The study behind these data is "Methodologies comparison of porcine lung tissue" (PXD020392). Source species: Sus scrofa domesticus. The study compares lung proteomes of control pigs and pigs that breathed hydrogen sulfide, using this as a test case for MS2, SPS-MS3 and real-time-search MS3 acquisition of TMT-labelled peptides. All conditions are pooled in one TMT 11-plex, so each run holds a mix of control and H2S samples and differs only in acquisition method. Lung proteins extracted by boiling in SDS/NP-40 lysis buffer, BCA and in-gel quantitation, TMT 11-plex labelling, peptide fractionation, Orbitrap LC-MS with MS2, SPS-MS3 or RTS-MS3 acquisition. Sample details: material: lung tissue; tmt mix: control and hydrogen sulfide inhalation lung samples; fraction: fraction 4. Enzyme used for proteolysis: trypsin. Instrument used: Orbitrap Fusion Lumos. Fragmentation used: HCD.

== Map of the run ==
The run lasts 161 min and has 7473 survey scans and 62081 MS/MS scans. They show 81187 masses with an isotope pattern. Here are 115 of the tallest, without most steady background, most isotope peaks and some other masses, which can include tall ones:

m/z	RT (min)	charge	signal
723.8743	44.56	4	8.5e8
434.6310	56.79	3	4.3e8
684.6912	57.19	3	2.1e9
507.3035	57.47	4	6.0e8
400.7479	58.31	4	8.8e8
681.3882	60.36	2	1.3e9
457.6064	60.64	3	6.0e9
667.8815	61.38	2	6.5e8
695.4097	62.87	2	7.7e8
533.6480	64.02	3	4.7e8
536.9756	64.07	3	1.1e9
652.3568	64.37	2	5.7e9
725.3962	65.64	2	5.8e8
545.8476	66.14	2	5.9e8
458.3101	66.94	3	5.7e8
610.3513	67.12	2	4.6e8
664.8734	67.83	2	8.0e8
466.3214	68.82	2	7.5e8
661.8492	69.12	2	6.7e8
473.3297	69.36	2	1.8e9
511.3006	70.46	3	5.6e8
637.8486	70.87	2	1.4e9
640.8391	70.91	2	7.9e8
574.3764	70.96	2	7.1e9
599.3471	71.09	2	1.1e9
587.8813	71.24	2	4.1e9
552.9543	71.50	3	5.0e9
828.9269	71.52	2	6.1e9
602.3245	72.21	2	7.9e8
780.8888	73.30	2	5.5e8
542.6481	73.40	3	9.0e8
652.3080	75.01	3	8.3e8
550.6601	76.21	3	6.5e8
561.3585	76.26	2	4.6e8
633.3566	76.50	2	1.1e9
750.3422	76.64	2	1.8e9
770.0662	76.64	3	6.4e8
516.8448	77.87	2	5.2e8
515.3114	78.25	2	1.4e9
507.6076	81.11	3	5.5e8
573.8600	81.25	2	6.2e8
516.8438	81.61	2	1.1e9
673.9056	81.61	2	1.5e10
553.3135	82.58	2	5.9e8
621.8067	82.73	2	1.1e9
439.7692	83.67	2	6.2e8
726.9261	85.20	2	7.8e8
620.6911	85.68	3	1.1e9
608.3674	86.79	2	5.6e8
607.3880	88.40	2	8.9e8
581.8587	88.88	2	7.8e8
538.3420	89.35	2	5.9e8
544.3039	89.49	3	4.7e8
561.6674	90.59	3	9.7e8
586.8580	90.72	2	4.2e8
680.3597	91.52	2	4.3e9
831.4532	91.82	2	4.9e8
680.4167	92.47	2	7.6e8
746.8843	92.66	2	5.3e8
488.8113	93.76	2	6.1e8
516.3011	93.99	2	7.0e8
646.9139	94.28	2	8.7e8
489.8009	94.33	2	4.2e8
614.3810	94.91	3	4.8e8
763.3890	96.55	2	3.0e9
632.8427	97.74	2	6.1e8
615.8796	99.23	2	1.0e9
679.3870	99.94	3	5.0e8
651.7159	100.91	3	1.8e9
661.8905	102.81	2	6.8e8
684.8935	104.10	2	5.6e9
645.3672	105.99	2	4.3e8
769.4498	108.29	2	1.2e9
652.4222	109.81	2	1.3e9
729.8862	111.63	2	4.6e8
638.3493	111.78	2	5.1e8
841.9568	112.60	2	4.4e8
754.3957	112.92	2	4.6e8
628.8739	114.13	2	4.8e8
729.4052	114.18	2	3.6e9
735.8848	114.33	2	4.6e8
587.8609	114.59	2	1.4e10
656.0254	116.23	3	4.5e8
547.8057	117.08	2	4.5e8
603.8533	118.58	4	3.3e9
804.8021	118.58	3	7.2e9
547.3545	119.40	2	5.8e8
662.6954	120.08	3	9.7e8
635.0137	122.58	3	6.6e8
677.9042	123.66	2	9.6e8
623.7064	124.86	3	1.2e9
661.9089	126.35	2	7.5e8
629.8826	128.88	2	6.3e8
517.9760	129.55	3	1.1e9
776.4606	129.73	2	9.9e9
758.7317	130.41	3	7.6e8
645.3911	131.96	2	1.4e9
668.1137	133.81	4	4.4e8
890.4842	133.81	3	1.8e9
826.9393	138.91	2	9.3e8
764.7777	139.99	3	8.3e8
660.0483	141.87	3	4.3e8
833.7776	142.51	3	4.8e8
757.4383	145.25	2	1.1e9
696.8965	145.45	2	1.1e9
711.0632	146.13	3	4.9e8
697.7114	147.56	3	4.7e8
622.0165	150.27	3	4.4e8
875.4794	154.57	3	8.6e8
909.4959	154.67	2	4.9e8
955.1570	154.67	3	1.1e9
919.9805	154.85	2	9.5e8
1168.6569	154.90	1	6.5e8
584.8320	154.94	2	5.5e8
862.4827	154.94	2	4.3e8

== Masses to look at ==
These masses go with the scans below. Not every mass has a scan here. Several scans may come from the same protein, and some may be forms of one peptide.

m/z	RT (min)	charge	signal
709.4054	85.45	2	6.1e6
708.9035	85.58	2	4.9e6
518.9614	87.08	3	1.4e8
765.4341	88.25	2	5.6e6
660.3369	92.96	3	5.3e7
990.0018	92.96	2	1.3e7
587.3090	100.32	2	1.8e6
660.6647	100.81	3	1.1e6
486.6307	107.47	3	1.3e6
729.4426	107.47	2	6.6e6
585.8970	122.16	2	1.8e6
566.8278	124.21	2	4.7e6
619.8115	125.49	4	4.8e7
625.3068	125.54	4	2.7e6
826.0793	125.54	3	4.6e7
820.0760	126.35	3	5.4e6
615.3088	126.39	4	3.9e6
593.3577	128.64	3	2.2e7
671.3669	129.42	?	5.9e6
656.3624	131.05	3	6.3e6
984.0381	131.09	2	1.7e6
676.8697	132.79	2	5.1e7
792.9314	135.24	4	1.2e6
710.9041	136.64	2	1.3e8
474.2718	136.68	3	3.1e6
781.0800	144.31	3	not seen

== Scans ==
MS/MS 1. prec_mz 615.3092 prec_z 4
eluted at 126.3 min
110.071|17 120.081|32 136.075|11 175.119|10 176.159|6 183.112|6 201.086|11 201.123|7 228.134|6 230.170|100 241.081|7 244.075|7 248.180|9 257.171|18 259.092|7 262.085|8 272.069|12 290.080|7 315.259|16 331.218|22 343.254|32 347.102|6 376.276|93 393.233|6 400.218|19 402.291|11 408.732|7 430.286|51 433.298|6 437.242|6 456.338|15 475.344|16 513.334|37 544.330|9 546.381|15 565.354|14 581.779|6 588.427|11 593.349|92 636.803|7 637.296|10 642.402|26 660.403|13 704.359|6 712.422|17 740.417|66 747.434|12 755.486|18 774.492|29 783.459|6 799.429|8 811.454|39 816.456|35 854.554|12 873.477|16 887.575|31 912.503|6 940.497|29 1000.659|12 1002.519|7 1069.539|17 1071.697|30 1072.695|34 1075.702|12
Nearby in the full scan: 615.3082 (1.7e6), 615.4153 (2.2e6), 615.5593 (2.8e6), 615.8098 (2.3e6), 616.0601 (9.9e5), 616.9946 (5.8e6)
Fragment matches:
376.28,y_1 +K[+229.1629]
513.33,y_2 +H
257.17,y_2²⁺
660.40,y_3 +F
747.43,y_4 +S
816.46,y_5 +S[-18.0106]
408.73,y_5²⁺
873.48,y_6 +G
437.24,y_6²⁺
1002.52,y_7 +E
581.78,y_8²⁺ +C[+57.0215]
331.22,b_1 +[+229.1629]-T
430.29,b_2 +V
593.35,b_3 +Y
740.42,b_4 +F
811.45,b_5 +A
940.50,b_6 +E
1069.54,b_7 +E
799.43,y_5-NH3
400.22,y_5-NH3²⁺
636.80,y_9-H2O²⁺
637.30,y_9-NH3²⁺
402.29,a_2
565.35,a_3
712.42,a_4
783.46,a_5
912.50,a_6
201.09,internal-AE
228.13,internal-VQ
241.08,internal-EE-H2O
259.09,internal-EE
262.09,internal-C[+57.0215]E-CO
272.07,internal-C[+57.0215]E-H2O
290.08,internal-C[+57.0215]E
347.10,internal-C[+57.0215]EG
110.07,Imm-H
120.08,Imm-F
136.08,Imm-Y
230.17,tag ion
Leading candidate: [+229.1629]-TVYFAEEVQC[+57.0215]EGS[-18.0106]SFHK[+229.1629]
Confidence in the match: highly likely, 85%
Source protein: Cysteine and glycine-rich protein 1 (CSRP1, A0A8D0PXJ1)

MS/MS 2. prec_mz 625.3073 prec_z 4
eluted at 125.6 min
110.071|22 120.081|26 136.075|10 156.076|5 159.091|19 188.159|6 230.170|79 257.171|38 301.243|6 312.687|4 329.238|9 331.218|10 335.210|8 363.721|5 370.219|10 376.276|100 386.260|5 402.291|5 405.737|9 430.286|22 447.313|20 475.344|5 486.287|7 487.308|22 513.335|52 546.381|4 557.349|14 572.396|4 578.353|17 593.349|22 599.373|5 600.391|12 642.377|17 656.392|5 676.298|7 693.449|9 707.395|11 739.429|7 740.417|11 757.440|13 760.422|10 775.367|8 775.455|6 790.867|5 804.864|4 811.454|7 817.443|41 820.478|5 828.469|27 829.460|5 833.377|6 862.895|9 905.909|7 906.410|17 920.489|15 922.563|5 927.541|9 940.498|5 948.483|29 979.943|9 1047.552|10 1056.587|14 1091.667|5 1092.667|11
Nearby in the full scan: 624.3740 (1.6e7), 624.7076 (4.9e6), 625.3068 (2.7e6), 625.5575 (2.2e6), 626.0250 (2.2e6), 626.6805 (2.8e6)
Relative to scan 1, this peptide measures about 39.99 Da heavier. Shared peaks include scan 1's b_2, b_3, b_4, b_5, b_6, y_1, y_2 and y_2²⁺.
Fragment matches:
376.28,y_1 +K[+229.1629]
513.34,y_2 +H
257.17,y_2²⁺
331.22,b_1 +[+229.1629]-T
430.29,b_2 +V
593.35,b_3 +Y
740.42,b_4 +F
811.45,b_5 +A
940.50,b_6 +E
817.44,y_5-NH3
402.29,a_2
110.07,Imm-H
120.08,Imm-F
136.08,Imm-Y
230.17,tag ion
Leading candidate: [+229.1629]-TVYFAEEVQC[+57.0215]EGSSFHK[+229.1629] with a sodium ion in place of a proton (+21.982 Da); the site is not settled
Confidence in the match: highly likely, 90%
Source protein: Cysteine and glycine-rich protein 1 (CSRP1, A0A8D0PXJ1)

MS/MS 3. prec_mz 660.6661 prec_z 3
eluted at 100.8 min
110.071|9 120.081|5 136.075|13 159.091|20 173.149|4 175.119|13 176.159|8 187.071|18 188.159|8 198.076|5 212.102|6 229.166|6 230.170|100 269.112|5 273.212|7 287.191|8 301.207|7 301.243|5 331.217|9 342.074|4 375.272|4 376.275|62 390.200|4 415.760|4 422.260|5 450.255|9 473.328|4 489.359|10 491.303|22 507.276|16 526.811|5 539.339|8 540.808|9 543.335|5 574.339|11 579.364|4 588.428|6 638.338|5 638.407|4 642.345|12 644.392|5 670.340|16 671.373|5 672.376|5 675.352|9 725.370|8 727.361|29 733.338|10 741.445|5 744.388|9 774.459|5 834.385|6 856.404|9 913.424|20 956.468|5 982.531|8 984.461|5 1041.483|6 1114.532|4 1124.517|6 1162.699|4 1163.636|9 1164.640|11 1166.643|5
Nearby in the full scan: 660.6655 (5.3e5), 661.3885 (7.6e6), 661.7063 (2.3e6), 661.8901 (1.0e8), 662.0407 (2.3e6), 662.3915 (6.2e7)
Fragment matches:
376.28,y_1 +K[+229.1629]
491.30,y_2 +D
638.34,y_3 +M[+15.9949]
725.37,y_4 +S
287.19,b_1 +[+229.1629]-G
450.26,b_2 +Y
507.28,b_3 +G
670.34,b_4 +Y
727.36,b_5 +G
856.40,b_6 +Q[+0.9840]
913.42,b_7 +G
984.46,b_8 +A
1041.48,b_9 +G
574.34,y_3-CH4SO
774.46,y_5-CH4SO
1124.52,b_10-H2O
422.26,a_2
642.35,a_4
956.47,a_8
136.08,Imm-Y
230.17,tag ion
Leading candidate: [+229.1629]-GYGYGQ[+0.9840]GAGTLSM[+15.9949]DK[+229.1629]
Confidence in the match: almost certain, 99%
Source protein: Cysteine and glycine-rich protein 1 (CSRP1, A0A8D0PXJ1)

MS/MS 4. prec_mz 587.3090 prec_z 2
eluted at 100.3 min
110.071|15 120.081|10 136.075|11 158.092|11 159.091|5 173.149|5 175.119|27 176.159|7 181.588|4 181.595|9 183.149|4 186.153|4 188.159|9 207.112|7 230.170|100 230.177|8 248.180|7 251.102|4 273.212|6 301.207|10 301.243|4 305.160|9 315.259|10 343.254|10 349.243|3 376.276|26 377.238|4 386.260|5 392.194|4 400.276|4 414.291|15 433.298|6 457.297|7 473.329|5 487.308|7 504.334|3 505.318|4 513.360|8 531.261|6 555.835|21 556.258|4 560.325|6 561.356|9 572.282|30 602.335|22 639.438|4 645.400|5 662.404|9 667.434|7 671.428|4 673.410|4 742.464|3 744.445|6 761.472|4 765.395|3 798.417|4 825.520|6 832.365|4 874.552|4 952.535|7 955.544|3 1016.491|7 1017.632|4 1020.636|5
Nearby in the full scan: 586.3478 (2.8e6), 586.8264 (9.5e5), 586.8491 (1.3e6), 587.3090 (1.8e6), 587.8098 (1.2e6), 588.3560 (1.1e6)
Fragment matches:
175.12,y_1 +R
572.28,y_4 +YSF
343.25,b_1 +[+229.1629]-I
400.28,b_2 +G
487.31,b_3 +S
602.34,b_4 +N[+0.9840]
765.40,b_5 +Y
158.09,y_1-NH3
305.16,y_2-NH3
392.19,y_3-NH3
315.26,a_1
120.08,Imm-F
136.08,Imm-Y
230.17,tag ion
Leading candidate: [+229.1629]-IGSN[+0.9840]YSFR
Confidence in the match: almost certain, 99%
Source protein: Sulfide:quinone oxidoreductase, mitochondrial (SQOR, F1SN58)

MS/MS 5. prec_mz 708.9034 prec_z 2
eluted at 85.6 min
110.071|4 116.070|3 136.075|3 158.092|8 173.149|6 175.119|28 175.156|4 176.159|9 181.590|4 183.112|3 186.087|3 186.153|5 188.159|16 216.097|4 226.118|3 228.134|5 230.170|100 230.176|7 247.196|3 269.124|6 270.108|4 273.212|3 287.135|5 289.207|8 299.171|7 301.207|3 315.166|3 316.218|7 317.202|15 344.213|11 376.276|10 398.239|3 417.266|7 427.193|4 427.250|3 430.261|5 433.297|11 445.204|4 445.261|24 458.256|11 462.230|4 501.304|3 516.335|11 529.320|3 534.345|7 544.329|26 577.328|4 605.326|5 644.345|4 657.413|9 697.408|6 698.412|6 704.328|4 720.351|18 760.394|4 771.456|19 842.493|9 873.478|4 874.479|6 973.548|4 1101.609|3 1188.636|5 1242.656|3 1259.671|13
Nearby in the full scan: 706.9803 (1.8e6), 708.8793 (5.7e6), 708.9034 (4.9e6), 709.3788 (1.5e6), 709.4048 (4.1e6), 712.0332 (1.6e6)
Fragment matches:
175.12,y_1 +R
462.23,y_4 +GTE
760.39,y_7 +NAI
873.48,y_8 +I
317.20,b_1 +[+229.1629]-S
445.26,b_2 +Q
544.33,b_3 +V
657.41,b_4 +I
771.46,b_5 +N
842.49,b_6 +A
158.09,y_1-NH3
287.14,y_2-NH3
445.20,y_4-NH3
315.17,y_6-NH3²⁺
427.25,b_2-H2O
289.21,a_1
417.27,a_2
516.34,a_3
299.17,internal-INA
398.24,internal-VINA
230.17,tag ion
Leading candidate: [+229.1629]-SQVINAIGTER
Confidence in the match: almost certain, 99%
Source protein: Dedicator of cytokinesis protein 1 (A0A8D1C3M9)
Probable second peptide in the scan: [+229.1629]-NNFDYTGK[+229.1629] (2+), giving y_1 376.28, y_2 433.30, b_2 458.26, y_3 534.35, b_3 605.33, y_4 697.41, b_4 720.35

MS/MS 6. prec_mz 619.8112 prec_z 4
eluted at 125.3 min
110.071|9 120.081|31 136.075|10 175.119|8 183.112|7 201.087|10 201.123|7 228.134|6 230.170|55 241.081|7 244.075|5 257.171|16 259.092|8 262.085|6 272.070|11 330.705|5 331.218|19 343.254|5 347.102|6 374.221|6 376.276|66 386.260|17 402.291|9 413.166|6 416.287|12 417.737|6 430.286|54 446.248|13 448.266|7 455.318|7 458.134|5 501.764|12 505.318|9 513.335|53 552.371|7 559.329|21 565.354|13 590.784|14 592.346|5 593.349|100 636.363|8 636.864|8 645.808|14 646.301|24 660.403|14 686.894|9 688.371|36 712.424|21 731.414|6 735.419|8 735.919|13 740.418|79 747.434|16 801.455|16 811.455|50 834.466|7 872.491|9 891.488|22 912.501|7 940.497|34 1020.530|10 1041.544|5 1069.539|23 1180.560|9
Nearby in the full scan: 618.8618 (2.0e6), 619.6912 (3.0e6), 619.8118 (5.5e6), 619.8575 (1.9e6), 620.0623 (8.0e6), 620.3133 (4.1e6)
Relative to scan 1, the neutral mass is about 18.01 Da heavier. The peaks in common include scan 1's b_5, b_6, b_7, y_1, y_2, y_2²⁺, y_3 and y_4. Shifted by that mass, divided by the ion's charge: scan 1's y_5 to 834.47, y_5²⁺ to 417.74, y_6 to 891.49, y_6²⁺ to 446.25, y_7 to 1020.53.
Fragment matches:
376.28,y_1 +K[+229.1629]
513.34,y_2 +H
257.17,y_2²⁺
660.40,y_3 +F
330.71,y_3²⁺
747.43,y_4 +S
374.22,y_4²⁺
834.47,y_5 +S
417.74,y_5²⁺
891.49,y_6 +G
446.25,y_6²⁺
1020.53,y_7 +E
1180.56,y_8 +C[+57.0215]
590.78,y_8²⁺
331.22,b_1 +[+229.1629]-T
430.29,b_2 +V
593.35,b_3 +Y
740.42,b_4 +F
811.46,b_5 +A
940.50,b_6 +E
1069.54,b_7 +E
501.76,y_7-H2O²⁺
645.81,y_9-H2O²⁺
646.30,y_9-NH3²⁺
402.29,a_2
565.35,a_3
712.42,a_4
912.50,a_6
1041.54,a_7
201.09,internal-AE
228.13,internal-VQ
241.08,internal-EE-H2O
259.09,internal-EE
347.10,internal-C[+57.0215]EG
110.07,Imm-H
120.08,Imm-F
136.08,Imm-Y
230.17,tag ion
Leading candidate: [+229.1629]-TVYFAEEVQC[+57.0215]EGSSFHK[+229.1629]
Confidence in the match: almost certain, 99%
Source protein: Cysteine and glycine-rich protein 1 (CSRP1, A0A8D0PXJ1)
Probable second peptide in the scan: [+229.1629]-LTDELAPPK[+229.1629]PPLPEGEVPPPRPPPPEEK[+229.1629] (6+), giving y_2 505.32, b_3 559.33, b_4 688.37, y_4 731.41, b_5 801.46, b_6 872.49

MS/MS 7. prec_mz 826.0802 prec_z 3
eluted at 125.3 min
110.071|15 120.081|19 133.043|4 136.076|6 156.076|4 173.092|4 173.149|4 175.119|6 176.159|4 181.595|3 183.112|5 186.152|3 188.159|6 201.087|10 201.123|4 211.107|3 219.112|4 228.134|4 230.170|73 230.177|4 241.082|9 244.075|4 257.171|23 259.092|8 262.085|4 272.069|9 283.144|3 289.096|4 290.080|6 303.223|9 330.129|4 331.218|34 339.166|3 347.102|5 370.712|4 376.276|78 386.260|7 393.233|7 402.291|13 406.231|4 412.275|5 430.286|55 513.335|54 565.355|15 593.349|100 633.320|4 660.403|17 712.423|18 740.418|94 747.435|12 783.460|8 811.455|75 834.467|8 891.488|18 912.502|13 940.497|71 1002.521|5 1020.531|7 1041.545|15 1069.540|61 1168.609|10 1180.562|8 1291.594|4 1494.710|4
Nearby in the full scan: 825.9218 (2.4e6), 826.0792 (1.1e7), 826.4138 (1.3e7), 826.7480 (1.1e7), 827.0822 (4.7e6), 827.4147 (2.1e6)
The same neutral mass as scan 6, at another charge and at about the same time. Recurring here: that scan's y_2, y_2²⁺, y_3, y_4, y_5, y_6, y_7 and y_8.
Fragment matches:
376.28,y_1 +K[+229.1629]
513.34,y_2 +H
257.17,y_2²⁺
660.40,y_3 +F
747.44,y_4 +S
834.47,y_5 +S
891.49,y_6 +G
1020.53,y_7 +E
1180.56,y_8 +C[+57.0215]
331.22,b_1 +[+229.1629]-T
430.29,b_2 +V
593.35,b_3 +Y
740.42,b_4 +F
811.46,b_5 +A
940.50,b_6 +E
1069.54,b_7 +E
1168.61,b_8 +V
1002.52,y_7-H2O
1291.59,y_9-NH3
412.28,b_2-H2O
303.22,a_1
402.29,a_2
565.36,a_3
712.42,a_4
783.46,a_5
912.50,a_6
1041.55,a_7
173.09,internal-AE-CO
201.09,internal-AE
219.11,internal-FA
228.13,internal-VQ
241.08,internal-EE-H2O
259.09,internal-EE
262.09,internal-C[+57.0215]E-CO
272.07,internal-C[+57.0215]E-H2O
289.10,internal-QC[+57.0215]
290.08,internal-C[+57.0215]E
330.13,internal-AEE
347.10,internal-C[+57.0215]EG
110.07,Imm-H
120.08,Imm-F
133.04,Imm-C(cam)
136.08,Imm-Y
230.17,tag ion
Leading candidate: [+229.1629]-TVYFAEEVQC[+57.0215]EGSSFHK[+229.1629]
Confidence in the match: almost certain, 99%
Source protein: Cysteine and glycine-rich protein 1 (CSRP1, A0A8D0PXJ1)

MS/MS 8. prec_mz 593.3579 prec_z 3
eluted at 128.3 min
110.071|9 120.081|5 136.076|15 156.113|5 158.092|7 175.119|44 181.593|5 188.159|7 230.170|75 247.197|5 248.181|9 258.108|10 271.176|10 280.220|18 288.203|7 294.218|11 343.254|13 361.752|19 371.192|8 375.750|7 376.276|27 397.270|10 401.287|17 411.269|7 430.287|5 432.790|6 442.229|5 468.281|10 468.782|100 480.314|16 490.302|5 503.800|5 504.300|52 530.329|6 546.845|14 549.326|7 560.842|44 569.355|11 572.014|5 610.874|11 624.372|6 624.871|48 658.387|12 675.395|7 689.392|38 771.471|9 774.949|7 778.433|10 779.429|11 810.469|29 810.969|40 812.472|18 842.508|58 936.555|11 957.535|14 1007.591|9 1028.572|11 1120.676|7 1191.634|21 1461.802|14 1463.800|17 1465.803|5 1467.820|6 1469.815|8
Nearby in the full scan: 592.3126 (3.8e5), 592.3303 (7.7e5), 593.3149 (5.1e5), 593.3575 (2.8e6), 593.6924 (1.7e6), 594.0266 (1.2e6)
Fragment matches:
175.12,y_1 +R
288.20,y_2 +I
401.29,y_3 +I
530.33,y_4 +E
658.39,y_5 +Q
771.47,y_6 +L
842.51,y_7 +A
957.54,y_8 +D
1028.57,y_9 +A
1191.63,y_10 +Y
294.22,b_1²⁺ +[+229.1629]-K[+229.1629]
375.75,b_2²⁺ +Y
411.27,b_3²⁺ +A
936.56,b_4 +D
468.78,b_4²⁺
1007.59,b_5 +A
504.30,b_5²⁺
1120.68,b_6 +L
560.84,b_6²⁺
624.87,b_7²⁺ +Q
689.39,b_8²⁺ +E
158.09,y_1-NH3
271.18,y_2-NH3
258.11,internal-QE
371.19,internal-LQE
442.23,internal-ALQE
136.08,Imm-Y
230.17,tag ion
Leading candidate: [+229.1629]-K[+229.1629]YADALQEIIR
Confidence in the match: almost certain, 99%
Source protein: Sulfide:quinone oxidoreductase, mitochondrial (SQOR, F1SN58)

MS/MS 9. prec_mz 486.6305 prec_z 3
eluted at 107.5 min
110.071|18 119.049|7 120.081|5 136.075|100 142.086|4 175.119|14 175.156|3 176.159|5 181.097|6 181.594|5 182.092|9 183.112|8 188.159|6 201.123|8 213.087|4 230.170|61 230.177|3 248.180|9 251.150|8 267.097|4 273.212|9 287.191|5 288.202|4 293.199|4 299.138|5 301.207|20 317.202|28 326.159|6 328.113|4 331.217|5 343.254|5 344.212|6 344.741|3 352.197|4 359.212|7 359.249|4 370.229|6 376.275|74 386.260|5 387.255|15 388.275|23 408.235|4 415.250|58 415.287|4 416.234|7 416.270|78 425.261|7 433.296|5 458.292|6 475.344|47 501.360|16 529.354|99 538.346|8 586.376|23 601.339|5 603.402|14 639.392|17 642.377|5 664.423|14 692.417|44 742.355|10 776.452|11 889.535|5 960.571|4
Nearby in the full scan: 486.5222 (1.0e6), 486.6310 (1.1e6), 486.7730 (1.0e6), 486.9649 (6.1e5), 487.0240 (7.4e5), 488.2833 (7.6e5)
Fragment matches:
376.28,y_1 +K[+229.1629]
475.34,y_2 +V
603.40,y_3 +Q
317.20,b_1 +[+229.1629]-S
416.27,b_2 +V
529.35,b_3 +I
692.42,b_4 +Y
359.25,y_1-NH3
586.38,y_3-NH3
388.28,a_2
501.36,a_3
664.42,a_4
136.08,Imm-Y
230.17,tag ion
Leading candidate: [+229.1629]-SVIYYQVK[+229.1629]
Confidence in the match: almost certain, 99%
Source protein: Dedicator of cytokinesis protein 1 (A0A8D1C3M9)
Probable second peptide in the scan: [+229.1629]-ANPDDLQALHTLHLR (4+), giving y_1 175.12, y_2 288.20, b_2 415.25, y_3 425.26, y_4 538.35, y_5 639.39, b_5 742.36, y_6 776.45, y_7 889.54, y_8 960.57

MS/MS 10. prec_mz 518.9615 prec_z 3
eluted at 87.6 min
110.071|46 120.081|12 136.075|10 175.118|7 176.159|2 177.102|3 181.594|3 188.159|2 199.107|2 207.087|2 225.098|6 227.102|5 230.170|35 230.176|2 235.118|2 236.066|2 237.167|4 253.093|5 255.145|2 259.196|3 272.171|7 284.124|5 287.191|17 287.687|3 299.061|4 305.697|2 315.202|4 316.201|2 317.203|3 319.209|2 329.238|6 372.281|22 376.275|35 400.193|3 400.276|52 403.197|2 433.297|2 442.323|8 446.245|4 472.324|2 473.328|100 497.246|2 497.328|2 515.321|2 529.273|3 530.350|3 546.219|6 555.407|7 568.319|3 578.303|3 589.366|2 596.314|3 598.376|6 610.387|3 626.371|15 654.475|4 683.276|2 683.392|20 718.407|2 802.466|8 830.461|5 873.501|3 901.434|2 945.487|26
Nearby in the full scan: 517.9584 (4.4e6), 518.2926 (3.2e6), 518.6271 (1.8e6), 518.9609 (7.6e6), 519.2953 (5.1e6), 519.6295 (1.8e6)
Fragment matches:
376.28,y_1 +K[+229.1629]
473.33,y_2 +P
237.17,y_2²⁺
610.39,y_3 +H
305.70,y_3²⁺
578.30,y_8²⁺
287.19,b_1 +[+229.1629]-G
400.28,b_2 +L
497.33,b_3 +P
626.37,b_4 +E
683.39,b_5 +G
830.46,b_6 +F
945.49,b_7 +D
259.20,a_1
372.28,a_2
598.38,a_4
802.47,a_6
199.11,internal-PE-CO
225.10,internal-DH-CO
227.10,internal-PE
235.12,internal-HP
253.09,internal-DH
284.12,internal-PEG
546.22,internal-PEGFD
683.28,internal-PEGFDH
110.07,Imm-H
120.08,Imm-F
230.17,tag ion
Leading candidate: [+229.1629]-GLPEGFDHPK[+229.1629]
Confidence in the match: almost certain, 99%
Source protein: Sulfide:quinone oxidoreductase, mitochondrial (SQOR, F1SN58)

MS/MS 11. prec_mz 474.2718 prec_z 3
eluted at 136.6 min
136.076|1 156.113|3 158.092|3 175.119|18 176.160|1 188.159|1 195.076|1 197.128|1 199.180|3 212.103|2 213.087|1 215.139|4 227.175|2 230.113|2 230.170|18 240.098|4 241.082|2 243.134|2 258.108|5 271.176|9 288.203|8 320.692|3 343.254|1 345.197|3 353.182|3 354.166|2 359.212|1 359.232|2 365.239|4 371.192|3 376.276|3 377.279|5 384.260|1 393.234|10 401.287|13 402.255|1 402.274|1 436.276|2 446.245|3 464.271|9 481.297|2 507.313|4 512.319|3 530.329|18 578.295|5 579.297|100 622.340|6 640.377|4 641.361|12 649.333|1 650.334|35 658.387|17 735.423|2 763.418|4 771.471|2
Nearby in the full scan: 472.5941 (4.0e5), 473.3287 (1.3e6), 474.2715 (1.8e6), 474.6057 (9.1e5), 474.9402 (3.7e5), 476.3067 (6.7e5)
Compared with scan 8, this peptide measures about 357.26 Da lighter. The peaks in common include that scan's y_1, y_2, y_3, y_4, y_5 and y_6. Shifted by that mass: scan 8's b_4 to 579.30 (b_3 here), b_5 to 650.33 (b_4 here), b_6 to 763.42 (b_5 here).
Fragment matches:
175.12,y_1 +R
288.20,y_2 +I
401.29,y_3 +I
530.33,y_4 +E
658.39,y_5 +Q
771.47,y_6 +L
393.23,b_1 +[+229.1629]-Y
464.27,b_2 +A
579.30,b_3 +D
650.33,b_4 +A
763.42,b_5 +L
158.09,y_1-NH3
271.18,y_2-NH3
384.26,y_3-NH3
512.32,y_4-H2O
640.38,y_5-H2O
641.36,y_5-NH3
320.69,y_5-H2O²⁺
365.24,a_1
436.28,a_2
622.34,a_4
735.42,a_5
199.18,internal-II-CO
215.14,internal-EI-CO
227.18,internal-II
230.11,internal-QE-CO
240.10,internal-QE-H2O
243.13,internal-EI
258.11,internal-QE
353.18,internal-LQE-H2O
371.19,internal-LQE
136.08,Imm-Y
230.17,tag ion
Leading candidate: [+229.1629]-YADALQEIIR
Confidence in the match: almost certain, 99%
Source protein: Sulfide:quinone oxidoreductase, mitochondrial (SQOR, F1SN58)

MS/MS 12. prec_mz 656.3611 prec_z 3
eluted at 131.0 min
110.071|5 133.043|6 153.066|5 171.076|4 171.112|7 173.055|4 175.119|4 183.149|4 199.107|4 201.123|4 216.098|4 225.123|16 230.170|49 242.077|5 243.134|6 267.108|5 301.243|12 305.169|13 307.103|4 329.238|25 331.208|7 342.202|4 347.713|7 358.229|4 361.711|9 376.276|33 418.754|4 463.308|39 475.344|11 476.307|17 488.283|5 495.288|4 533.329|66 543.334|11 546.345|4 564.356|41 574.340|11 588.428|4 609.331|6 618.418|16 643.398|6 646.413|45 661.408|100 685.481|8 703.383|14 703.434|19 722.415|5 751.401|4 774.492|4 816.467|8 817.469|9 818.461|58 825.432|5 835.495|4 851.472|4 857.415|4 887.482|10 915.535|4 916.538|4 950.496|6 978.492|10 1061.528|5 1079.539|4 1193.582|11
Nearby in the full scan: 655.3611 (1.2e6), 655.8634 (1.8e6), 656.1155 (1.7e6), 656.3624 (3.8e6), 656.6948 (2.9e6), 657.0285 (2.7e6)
Fragment matches:
376.28,y_1 +K[+229.1629]
463.31,y_2 +S
564.36,y_3 +T
661.41,y_4 +P
331.21,y_4²⁺
774.49,y_5 +L
329.24,b_1 +[+229.1629]-V
476.31,b_2 +F
533.33,b_3 +G
646.41,b_4 +I
703.43,b_5 +G
818.46,b_6 +D
978.49,b_7 +C[+57.0215]
1079.54,b_8 +T
1193.58,b_9 +N
546.35,y_3-H2O
643.40,y_4-H2O
1061.53,b_8-H2O
301.24,a_1
618.42,a_4
950.50,a_7
171.11,internal-GI
173.06,internal-GD
199.11,internal-PT
216.10,internal-TN
133.04,Imm-C(cam)
230.17,tag ion
Leading candidate: [+229.1629]-VFGIGDC[+57.0215]TNLPTSK[+229.1629]
Confidence in the match: almost certain, 99%
Source protein: Sulfide:quinone oxidoreductase, mitochondrial (SQOR, F1SN58)

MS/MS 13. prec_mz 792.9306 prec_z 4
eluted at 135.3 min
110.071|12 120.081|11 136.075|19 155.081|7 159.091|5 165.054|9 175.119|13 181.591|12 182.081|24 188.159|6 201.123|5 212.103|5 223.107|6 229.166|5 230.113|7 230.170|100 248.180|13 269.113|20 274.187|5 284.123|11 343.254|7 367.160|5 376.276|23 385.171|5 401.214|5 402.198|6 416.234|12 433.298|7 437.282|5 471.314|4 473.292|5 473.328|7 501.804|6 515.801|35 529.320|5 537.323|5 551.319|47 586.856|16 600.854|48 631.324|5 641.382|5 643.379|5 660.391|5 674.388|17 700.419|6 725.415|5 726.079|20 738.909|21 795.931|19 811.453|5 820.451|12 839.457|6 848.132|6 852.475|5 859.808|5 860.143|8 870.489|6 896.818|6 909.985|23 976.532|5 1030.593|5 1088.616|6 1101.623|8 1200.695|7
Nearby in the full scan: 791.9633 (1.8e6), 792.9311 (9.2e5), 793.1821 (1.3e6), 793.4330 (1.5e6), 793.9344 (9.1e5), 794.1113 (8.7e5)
Fragment matches:
182.08,y_1 +Y
269.11,y_2 +S
416.23,b_2 +[+229.1629]-AD
1030.59,b_5 +K[+229.1629]QE
515.80,b_5²⁺
1101.62,b_6 +A
551.32,b_6²⁺
1200.70,b_7 +V
600.85,b_7²⁺
674.39,b_8²⁺ +F
738.91,b_9²⁺ +E
795.93,b_10²⁺ +N
852.48,b_11²⁺ +L
909.99,b_12²⁺ +D
1088.62,b_13²⁺ +K[+229.1629]
726.08,b_13³⁺
820.45,b_16³⁺ +PGE
896.82,b_18³⁺ +TQ
155.08,internal-PG
201.12,internal-IS
212.10,internal-TQ-H2O
230.11,internal-TQ
284.12,internal-PGE
385.17,internal-PGET
473.29,internal-DK[+229.1629]
641.38,internal-K[+229.1629]PGE
700.42,internal-NLDK[+229.1629]
120.08,Imm-F
136.08,Imm-Y
230.17,tag ion
Leading candidate: [+229.1629]-ADK[+229.1629]QEAVFENLDK[+229.1629]PGETQVISY
Confidence in the match: almost certain, 99%
Source protein: Sulfide:quinone oxidoreductase, mitochondrial (SQOR, F1SN58)

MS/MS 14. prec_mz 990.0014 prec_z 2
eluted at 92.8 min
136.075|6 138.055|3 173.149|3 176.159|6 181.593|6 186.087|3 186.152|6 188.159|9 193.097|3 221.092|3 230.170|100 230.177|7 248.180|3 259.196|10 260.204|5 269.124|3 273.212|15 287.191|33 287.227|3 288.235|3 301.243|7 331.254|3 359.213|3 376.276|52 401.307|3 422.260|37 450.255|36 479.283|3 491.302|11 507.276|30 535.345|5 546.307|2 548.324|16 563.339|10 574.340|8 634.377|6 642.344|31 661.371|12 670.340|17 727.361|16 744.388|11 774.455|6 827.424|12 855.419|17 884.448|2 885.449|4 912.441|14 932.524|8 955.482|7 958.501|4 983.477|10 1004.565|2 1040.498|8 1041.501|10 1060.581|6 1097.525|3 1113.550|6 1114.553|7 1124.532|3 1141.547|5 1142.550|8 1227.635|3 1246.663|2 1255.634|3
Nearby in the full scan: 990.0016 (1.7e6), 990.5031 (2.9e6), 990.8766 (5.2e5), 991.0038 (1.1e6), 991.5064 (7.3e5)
Relative to scan 3, this peptide measures about 0.99 Da lighter. Shared peaks include scan 3's b_1, b_2, b_3, b_4, b_5, y_1 and y_2. Shifted by that mass: scan 3's b_6 to 855.42, b_7 to 912.44, b_8 to 983.48, b_9 to 1040.50.
Fragment matches:
376.28,y_1 +K[+229.1629]
491.30,y_2 +D
287.19,b_1 +[+229.1629]-G
450.26,b_2 +Y
507.28,b_3 +G
670.34,b_4 +Y
727.36,b_5 +G
855.42,b_6 +Q
912.44,b_7 +G
983.48,b_8 +A
1040.50,b_9 +G
1141.55,b_10 +T
574.34,y_3-CH4SO
661.37,y_4-CH4SO
774.46,y_5-CH4SO
932.52,y_7-CH4SO
1060.58,y_9-CH4SO
259.20,a_1
422.26,a_2
479.28,a_3
642.34,a_4
827.42,a_6
884.45,a_7
955.48,a_8
1113.55,a_10
186.09,internal-GQ
193.10,internal-YG-CO
221.09,internal-YG
136.08,Imm-Y
230.17,tag ion
1041.50,b_9 13C
1114.55,a_10 13C
Leading candidate: [+229.1629]-GYGYGQGAGTLSM[+15.9949]DK[+229.1629]
Confidence in the match: almost certain, 99%
Source protein: Cysteine and glycine-rich protein 1 (CSRP1, A0A8D0PXJ1)

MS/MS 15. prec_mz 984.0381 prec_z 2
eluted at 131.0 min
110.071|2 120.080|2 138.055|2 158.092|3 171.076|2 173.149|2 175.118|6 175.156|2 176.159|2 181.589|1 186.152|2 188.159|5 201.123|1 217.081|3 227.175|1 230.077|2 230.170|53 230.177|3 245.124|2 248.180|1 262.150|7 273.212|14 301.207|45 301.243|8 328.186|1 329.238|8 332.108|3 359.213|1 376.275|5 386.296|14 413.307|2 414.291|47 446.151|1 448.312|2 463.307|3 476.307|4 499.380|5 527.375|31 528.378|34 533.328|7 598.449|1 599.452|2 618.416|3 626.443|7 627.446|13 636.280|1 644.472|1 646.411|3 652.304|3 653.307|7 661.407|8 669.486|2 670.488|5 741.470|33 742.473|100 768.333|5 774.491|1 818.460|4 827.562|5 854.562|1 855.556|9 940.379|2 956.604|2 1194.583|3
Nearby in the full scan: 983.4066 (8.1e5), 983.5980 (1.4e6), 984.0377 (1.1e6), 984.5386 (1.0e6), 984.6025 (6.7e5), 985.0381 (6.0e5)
The same neutral mass as scan 12, in a different charge state and at about the same time. Recurring here: that scan's b_2, b_3, b_4, b_6, y_1, y_2, y_4 and y_5.
Fragment matches:
376.28,y_1 +K[+229.1629]
463.31,y_2 +S
661.41,y_4 +PT
774.49,y_5 +L
329.24,b_1 +[+229.1629]-V
476.31,b_2 +F
533.33,b_3 +G
646.41,b_4 +I
818.46,b_6 +GD
301.24,a_1
448.31,a_2
618.42,a_4
120.08,Imm-F
230.17,tag ion
Leading candidate: [+229.1629]-VFGIGDC[+57.0215]TNLPTSK[+229.1629]
Confidence in the match: highly likely, 90%
Source protein: Sulfide:quinone oxidoreductase, mitochondrial (SQOR, F1SN58)

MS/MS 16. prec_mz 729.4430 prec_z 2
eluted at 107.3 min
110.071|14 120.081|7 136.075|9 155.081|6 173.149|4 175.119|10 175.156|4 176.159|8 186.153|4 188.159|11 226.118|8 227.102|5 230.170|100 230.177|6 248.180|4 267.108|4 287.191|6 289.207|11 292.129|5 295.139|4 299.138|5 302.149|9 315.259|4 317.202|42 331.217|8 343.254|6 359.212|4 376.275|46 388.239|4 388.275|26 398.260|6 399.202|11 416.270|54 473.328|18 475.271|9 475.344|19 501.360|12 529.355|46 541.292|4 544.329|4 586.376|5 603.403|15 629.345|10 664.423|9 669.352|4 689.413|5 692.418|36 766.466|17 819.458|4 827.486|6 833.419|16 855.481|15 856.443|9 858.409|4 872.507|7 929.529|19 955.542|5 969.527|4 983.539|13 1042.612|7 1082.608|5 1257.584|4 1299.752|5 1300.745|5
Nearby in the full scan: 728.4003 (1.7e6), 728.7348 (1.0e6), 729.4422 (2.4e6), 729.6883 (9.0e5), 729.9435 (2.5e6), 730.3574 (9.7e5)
The same neutral mass as scan 9, at another charge and at about the same time. The peaks in common include scan 9's b_1, b_2, b_3, b_4, y_1, y_2 and y_3.
Fragment matches:
376.28,y_1 +K[+229.1629]
475.34,y_2 +V
603.40,y_3 +Q
766.47,y_4 +Y
929.53,y_5 +Y
1042.61,y_6 +I
317.20,b_1 +[+229.1629]-S
416.27,b_2 +V
529.36,b_3 +I
692.42,b_4 +Y
855.48,b_5 +Y
983.54,b_6 +Q
1082.61,b_7 +V
586.38,y_3-NH3
398.26,b_2-H2O
289.21,a_1
388.28,a_2
501.36,a_3
664.42,a_4
827.49,a_5
955.54,a_6
292.13,internal-YQ
136.08,Imm-Y
230.17,tag ion
Leading candidate: [+229.1629]-SVIYYQVK[+229.1629]
Confidence in the match: almost certain, 99%
Source protein: Dedicator of cytokinesis protein 1 (A0A8D1C3M9)
Probable second peptide in the scan: [+229.1629]-LGGSSSDPPSSQSFSSFQR (3+), giving y_1 175.12, b_4 544.33, b_7 833.42, y_7 858.41, y_11 1257.58

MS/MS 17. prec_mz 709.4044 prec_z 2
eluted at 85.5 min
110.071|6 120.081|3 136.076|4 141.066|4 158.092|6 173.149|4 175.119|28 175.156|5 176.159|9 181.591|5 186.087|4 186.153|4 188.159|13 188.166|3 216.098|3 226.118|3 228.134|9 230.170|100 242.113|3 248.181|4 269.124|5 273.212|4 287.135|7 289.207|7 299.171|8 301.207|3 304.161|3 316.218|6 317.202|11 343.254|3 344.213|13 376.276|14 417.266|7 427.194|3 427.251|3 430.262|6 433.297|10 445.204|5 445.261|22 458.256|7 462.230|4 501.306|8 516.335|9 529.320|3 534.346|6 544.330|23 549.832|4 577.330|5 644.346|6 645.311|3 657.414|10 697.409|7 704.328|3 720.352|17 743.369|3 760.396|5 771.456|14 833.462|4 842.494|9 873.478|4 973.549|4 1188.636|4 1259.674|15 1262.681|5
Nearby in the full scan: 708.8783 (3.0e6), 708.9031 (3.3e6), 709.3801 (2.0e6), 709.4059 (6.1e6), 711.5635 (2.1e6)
Fragment matches:
175.12,y_1 +R
304.16,y_2 +E
462.23,y_4 +GT
760.40,y_7 +NAI
873.48,y_8 +I
317.20,b_1 +[+229.1629]-S
445.26,b_2 +Q
544.33,b_3 +V
657.41,b_4 +I
771.46,b_5 +N
842.49,b_6 +A
158.09,y_1-NH3
287.14,y_2-NH3
445.20,y_4-NH3
743.37,y_7-NH3
427.25,b_2-H2O
289.21,a_1
417.27,a_2
516.34,a_3
299.17,internal-INA
230.17,tag ion
Leading candidate: [+229.1629]-SQVINAIGTER at M+1
Confidence in the match: almost certain, 99%
Source protein: Dedicator of cytokinesis protein 1 (A0A8D1C3M9)

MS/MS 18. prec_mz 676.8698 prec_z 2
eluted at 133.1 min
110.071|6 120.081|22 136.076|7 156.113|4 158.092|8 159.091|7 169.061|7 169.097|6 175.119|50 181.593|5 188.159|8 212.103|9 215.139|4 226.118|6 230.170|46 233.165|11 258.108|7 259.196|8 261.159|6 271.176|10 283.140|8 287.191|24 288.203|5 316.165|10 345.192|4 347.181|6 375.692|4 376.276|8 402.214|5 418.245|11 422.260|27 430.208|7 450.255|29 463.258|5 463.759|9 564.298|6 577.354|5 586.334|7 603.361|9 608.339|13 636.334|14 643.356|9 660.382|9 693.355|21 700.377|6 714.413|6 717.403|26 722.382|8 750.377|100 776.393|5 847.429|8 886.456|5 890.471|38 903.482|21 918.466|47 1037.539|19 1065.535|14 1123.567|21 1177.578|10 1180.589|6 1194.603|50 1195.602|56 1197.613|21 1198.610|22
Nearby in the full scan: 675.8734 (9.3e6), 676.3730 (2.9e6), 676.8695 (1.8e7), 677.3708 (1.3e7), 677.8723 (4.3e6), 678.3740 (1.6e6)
Fragment matches:
175.12,y_1 +R
288.20,y_2 +L
603.36,y_5 +PAF
660.38,y_6 +G
717.40,y_7 +G
903.48,y_8 +W
287.19,b_1 +[+229.1629]-G
450.26,b_2 +Y
636.33,b_3 +W
693.36,b_4 +G
750.38,b_5 +G
847.43,b_6 +P
918.47,b_7 +A
1065.54,b_8 +F
158.09,y_1-NH3
271.18,y_2-NH3
418.25,y_3-NH3
586.33,y_5-NH3
643.36,y_6-NH3
700.38,y_7-NH3
886.46,y_8-NH3
259.20,a_1
422.26,a_2
608.34,a_3
722.38,a_5
890.47,a_7
1037.54,a_8
169.10,internal-PA
212.10,internal-GGP
226.12,internal-GPA
233.17,internal-FL-CO
261.16,internal-FL
283.14,internal-GGPA
316.17,internal-PAF
120.08,Imm-F
136.08,Imm-Y
159.09,Imm-W
230.17,tag ion
Leading candidate: [+229.1629]-GYWGGPAFLR
Confidence in the match: almost certain, 99%
Source protein: Sulfide:quinone oxidoreductase, mitochondrial (SQOR, F1SN58)

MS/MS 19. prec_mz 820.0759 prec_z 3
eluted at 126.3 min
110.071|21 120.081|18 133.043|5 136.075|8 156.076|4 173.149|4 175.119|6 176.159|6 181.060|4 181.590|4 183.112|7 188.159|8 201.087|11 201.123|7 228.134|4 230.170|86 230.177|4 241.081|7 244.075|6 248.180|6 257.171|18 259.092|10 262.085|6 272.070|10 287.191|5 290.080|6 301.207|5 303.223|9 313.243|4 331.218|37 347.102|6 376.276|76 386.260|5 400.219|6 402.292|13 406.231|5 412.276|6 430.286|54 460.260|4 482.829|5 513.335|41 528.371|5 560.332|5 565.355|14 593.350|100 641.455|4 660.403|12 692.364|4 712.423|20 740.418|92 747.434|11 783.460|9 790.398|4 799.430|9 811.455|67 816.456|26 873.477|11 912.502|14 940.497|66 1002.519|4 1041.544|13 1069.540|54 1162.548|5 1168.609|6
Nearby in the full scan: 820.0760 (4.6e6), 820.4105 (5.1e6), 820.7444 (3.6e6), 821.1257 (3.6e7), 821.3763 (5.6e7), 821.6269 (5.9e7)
The same neutral mass as scan 1, at another charge and at about the same time. The peaks in common include that scan's y_1, y_2, y_2²⁺, y_3, y_4, y_5, y_6 and y_7.
Fragment matches:
376.28,y_1 +K[+229.1629]
513.34,y_2 +H
257.17,y_2²⁺
660.40,y_3 +F
747.43,y_4 +S
816.46,y_5 +S[-18.0106]
873.48,y_6 +G
1002.52,y_7 +E
1162.55,y_8 +C[+57.0215]
331.22,b_1 +[+229.1629]-T
430.29,b_2 +V
593.35,b_3 +Y
740.42,b_4 +F
811.46,b_5 +A
940.50,b_6 +E
1069.54,b_7 +E
1168.61,b_8 +V
799.43,y_5-NH3
400.22,y_5-NH3²⁺
412.28,b_2-H2O
303.22,a_1
402.29,a_2
565.36,a_3
712.42,a_4
783.46,a_5
912.50,a_6
1041.54,a_7
201.09,internal-AE
228.13,internal-VQ
241.08,internal-EE-H2O
259.09,internal-EE
262.09,internal-C[+57.0215]E-CO
272.07,internal-C[+57.0215]E-H2O
290.08,internal-C[+57.0215]E
347.10,internal-C[+57.0215]EG
110.07,Imm-H
120.08,Imm-F
133.04,Imm-C(cam)
136.08,Imm-Y
230.17,tag ion
Leading candidate: [+229.1629]-TVYFAEEVQC[+57.0215]EGS[-18.0106]SFHK[+229.1629]
Confidence in the match: highly likely, 85%
Source protein: Cysteine and glycine-rich protein 1 (CSRP1, A0A8D0PXJ1)

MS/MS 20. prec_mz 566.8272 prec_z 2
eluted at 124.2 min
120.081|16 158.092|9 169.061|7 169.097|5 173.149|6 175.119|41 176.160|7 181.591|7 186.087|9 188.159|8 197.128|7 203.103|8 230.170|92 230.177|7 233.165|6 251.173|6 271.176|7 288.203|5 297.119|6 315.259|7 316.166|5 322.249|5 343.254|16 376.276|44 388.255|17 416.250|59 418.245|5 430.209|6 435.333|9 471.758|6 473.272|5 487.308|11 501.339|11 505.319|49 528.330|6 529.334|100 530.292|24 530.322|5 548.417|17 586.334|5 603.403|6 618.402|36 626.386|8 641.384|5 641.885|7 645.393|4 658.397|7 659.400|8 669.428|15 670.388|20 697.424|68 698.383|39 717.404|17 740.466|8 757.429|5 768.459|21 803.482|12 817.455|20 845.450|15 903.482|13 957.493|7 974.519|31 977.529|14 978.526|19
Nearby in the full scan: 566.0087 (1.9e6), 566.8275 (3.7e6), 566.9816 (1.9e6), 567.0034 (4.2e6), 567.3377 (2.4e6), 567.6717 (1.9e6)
Relative to scan 18, this peptide measures about 220.09 Da lighter. The peaks in common include that scan's y_1, y_2 and y_7. Shifted by that mass: scan 18's b_3 to 416.25 (b_1 here), b_4 to 473.27 (b_2 here), b_5 to 530.29 (b_3 here), b_7 to 698.38 (b_5 here), b_8 to 845.45 (b_6 here).
Fragment matches:
175.12,y_1 +R
288.20,y_2 +L
717.40,y_7
416.25,b_1 +[+229.1629]-W
473.27,b_2 +G
530.29,b_3 +G
698.38,b_5 +PA
845.45,b_6 +F
158.09,y_1-NH3
271.18,y_2-NH3
418.25,y_3-NH3
586.33,y_5-NH3
388.26,a_1
670.39,a_5
817.46,a_6
316.17,internal-PAF
120.08,Imm-F
230.17,tag ion
Leading candidate: [+229.1629]-WGGPAFLR
Confidence in the match: almost certain, 99%
Source protein: Sulfide:quinone oxidoreductase, mitochondrial (SQOR, F1SN58)

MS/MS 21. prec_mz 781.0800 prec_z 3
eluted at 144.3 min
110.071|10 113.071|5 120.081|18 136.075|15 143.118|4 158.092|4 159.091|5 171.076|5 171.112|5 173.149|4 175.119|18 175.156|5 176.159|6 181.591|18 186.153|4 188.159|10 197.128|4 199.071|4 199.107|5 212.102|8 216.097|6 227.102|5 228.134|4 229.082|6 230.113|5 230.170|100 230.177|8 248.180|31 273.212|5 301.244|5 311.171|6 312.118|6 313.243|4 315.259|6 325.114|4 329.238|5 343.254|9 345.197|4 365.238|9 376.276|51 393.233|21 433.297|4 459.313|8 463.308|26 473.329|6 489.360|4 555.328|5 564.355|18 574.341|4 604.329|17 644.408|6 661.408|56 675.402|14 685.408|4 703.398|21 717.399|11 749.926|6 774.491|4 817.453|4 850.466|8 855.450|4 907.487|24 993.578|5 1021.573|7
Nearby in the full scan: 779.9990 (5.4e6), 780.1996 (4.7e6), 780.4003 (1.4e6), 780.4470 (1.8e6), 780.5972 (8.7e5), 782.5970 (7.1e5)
Compared with scan 15, this peptide measures about 374.16 Da heavier. Shared peaks include that scan's y_1, y_2, y_4 and y_5. Moved by the same mass: scan 15's b_1 to 703.40 (b_4 here), b_2 to 850.47 (b_5 here), b_3 to 907.49 (b_6 here).
Fragment matches:
376.28,y_1 +K[+229.1629]
463.31,y_2 +S
564.36,y_3 +T
661.41,y_4 +P
774.49,y_5 +L
393.23,b_1 +[+229.1629]-Y
604.33,b_3 +PN
703.40,b_4 +V
850.47,b_5 +F
907.49,b_6 +G
365.24,a_1
675.40,a_4
228.13,internal-GIG
311.17,internal-PNV
120.08,Imm-F
136.08,Imm-Y
230.17,tag ion
Leading candidate: [+229.1629]-YPNVFGIGDC[+57.0215]TNLPTSK[+229.1629]
Confidence in the match: almost certain, 99%
Source protein: Sulfide:quinone oxidoreductase, mitochondrial (SQOR, F1SN58)

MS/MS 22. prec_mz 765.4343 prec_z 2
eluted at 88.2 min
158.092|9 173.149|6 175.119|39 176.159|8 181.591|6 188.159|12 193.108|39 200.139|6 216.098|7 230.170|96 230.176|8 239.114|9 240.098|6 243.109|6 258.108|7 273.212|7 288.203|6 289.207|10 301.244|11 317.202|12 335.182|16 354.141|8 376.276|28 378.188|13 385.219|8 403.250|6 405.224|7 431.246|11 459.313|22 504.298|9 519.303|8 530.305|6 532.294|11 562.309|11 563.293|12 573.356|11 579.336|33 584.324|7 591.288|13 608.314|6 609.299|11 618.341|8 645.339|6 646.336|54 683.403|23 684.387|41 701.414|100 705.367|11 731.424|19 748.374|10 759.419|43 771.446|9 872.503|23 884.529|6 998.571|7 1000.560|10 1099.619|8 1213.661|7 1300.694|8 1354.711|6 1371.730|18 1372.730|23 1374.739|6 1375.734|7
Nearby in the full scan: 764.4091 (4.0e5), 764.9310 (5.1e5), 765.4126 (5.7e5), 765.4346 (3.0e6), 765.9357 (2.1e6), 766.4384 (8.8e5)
Fragment matches:
175.12,y_1 +R
288.20,y_2 +L
530.31,y_4 +QN
771.45,y_6 +LQ
884.53,y_7 +L
998.57,y_8 +N
1099.62,y_9 +T
1213.66,y_10 +N
317.20,b_1 +[+229.1629]-S
431.25,b_2 +N
532.29,b_3 +T
646.34,b_4 +N
759.42,b_5 +L
872.50,b_6 +L
1000.56,b_7 +Q
158.09,y_1-NH3
385.22,y_3-NH3
289.21,a_1
403.25,a_2
504.30,a_3
618.34,a_4
731.42,a_5
230.17,tag ion
Leading candidate: [+229.1629]-SNTNLLQQNLR
Confidence in the match: almost certain, 99%
Source protein: Dedicator of cytokinesis protein 1 (A0A8D1C3M9)

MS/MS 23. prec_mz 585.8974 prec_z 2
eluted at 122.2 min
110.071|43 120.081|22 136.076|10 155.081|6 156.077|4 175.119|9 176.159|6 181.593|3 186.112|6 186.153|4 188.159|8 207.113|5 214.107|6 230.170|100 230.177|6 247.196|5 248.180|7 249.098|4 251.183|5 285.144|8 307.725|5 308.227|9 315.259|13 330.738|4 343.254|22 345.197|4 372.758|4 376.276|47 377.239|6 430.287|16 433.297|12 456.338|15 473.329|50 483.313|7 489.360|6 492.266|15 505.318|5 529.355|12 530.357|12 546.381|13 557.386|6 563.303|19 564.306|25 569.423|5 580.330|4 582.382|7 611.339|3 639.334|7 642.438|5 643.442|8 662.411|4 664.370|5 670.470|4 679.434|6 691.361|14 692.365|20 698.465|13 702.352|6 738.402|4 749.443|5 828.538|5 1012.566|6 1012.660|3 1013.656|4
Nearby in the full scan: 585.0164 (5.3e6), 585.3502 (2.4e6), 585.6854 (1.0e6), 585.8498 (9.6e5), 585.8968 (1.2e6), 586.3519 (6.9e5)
Fragment matches:
175.12,y_1 +R
430.29,y_3 +VR
642.44,y_5 +VL
828.54,y_7 +VS
343.25,b_1 +[+229.1629]-L
529.36,b_3 +VS
315.26,a_1
230.17,tag ion
Leading candidate: [+229.1629]-LVSVLVRR
Confidence in the match: less likely, 30%
Other candidates: [+229.1629]-LLLTLGRR (less likely, 20%); [+229.1629]-LSVIVVRR (less likely, 5%)
More than one sequence is compatible with the scan.

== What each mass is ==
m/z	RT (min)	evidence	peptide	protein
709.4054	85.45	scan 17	[+229.1629]-SQVINAIGTER at M+1	Dedicator of cytokinesis protein 1 (A0A8D1C3M9)
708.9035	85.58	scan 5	[+229.1629]-SQVINAIGTER	Dedicator of cytokinesis protein 1 (A0A8D1C3M9)
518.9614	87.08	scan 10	[+229.1629]-GLPEGFDHPK[+229.1629]	SQOR
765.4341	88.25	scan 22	[+229.1629]-SNTNLLQQNLR	Dedicator of cytokinesis protein 1 (A0A8D1C3M9)
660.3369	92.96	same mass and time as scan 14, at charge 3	[+229.1629]-GYGYGQGAGTLSM[+15.9949]DK[+229.1629]	CSRP1
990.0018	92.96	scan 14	[+229.1629]-GYGYGQGAGTLSM[+15.9949]DK[+229.1629]	CSRP1
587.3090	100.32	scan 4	[+229.1629]-IGSN[+0.9840]YSFR	SQOR
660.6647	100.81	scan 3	[+229.1629]-GYGYGQ[+0.9840]GAGTLSM[+15.9949]DK[+229.1629]	CSRP1
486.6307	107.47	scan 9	[+229.1629]-SVIYYQVK[+229.1629]	Dedicator of cytokinesis protein 1 (A0A8D1C3M9)
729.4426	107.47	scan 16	[+229.1629]-SVIYYQVK[+229.1629]	Dedicator of cytokinesis protein 1 (A0A8D1C3M9)
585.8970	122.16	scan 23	[+229.1629]-LVSVLVRR (only a guess)	-
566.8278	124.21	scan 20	[+229.1629]-WGGPAFLR	SQOR
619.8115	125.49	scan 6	[+229.1629]-TVYFAEEVQC[+57.0215]EGSSFHK[+229.1629]	CSRP1
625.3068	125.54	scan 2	[+229.1629]-TVYFAEEVQC[+57.0215]EGSSFHK[+229.1629] with a sodium ion in place of a proton (+21.982 Da) (unlocalised)	CSRP1
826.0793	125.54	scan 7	[+229.1629]-TVYFAEEVQC[+57.0215]EGSSFHK[+229.1629]	CSRP1
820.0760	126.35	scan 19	[+229.1629]-TVYFAEEVQC[+57.0215]EGS[-18.0106]SFHK[+229.1629]	CSRP1
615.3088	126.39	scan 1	[+229.1629]-TVYFAEEVQC[+57.0215]EGS[-18.0106]SFHK[+229.1629]	CSRP1
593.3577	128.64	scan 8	[+229.1629]-K[+229.1629]YADALQEIIR	SQOR
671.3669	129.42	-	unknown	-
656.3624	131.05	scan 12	[+229.1629]-VFGIGDC[+57.0215]TNLPTSK[+229.1629]	SQOR
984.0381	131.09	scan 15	[+229.1629]-VFGIGDC[+57.0215]TNLPTSK[+229.1629]	SQOR
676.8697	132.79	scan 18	[+229.1629]-GYWGGPAFLR	SQOR
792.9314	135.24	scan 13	[+229.1629]-ADK[+229.1629]QEAVFENLDK[+229.1629]PGETQVISY	SQOR
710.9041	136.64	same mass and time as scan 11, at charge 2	[+229.1629]-YADALQEIIR	SQOR
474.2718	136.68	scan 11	[+229.1629]-YADALQEIIR	SQOR
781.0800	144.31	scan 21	[+229.1629]-YPNVFGIGDC[+57.0215]TNLPTSK[+229.1629]	SQOR

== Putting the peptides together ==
- Scans 1, 2, 3, 6, 7, 14 and 19: 2 peptides of Cysteine and glycine-rich protein 1 (CSRP1, A0A8D0PXJ1). These scans cover residues 170-186 and 224-238 of its 347 residues.
- Scans 4, 8, 10, 11, 12, 13, 15, 18, 20 and 21: 9 peptides of Sulfide:quinone oxidoreductase, mitochondrial (SQOR, F1SN58). These scans cover residues 156-173, 241-251, 268-289, 328-344 and 433-442 of its 450 residues.
- Scans 5, 9, 16, 17 and 22: 3 peptides of Dedicator of cytokinesis protein 1 (A0A8D1C3M9). These scans cover residues 480-487, 627-637 and 1805-1815 of its 1925 residues.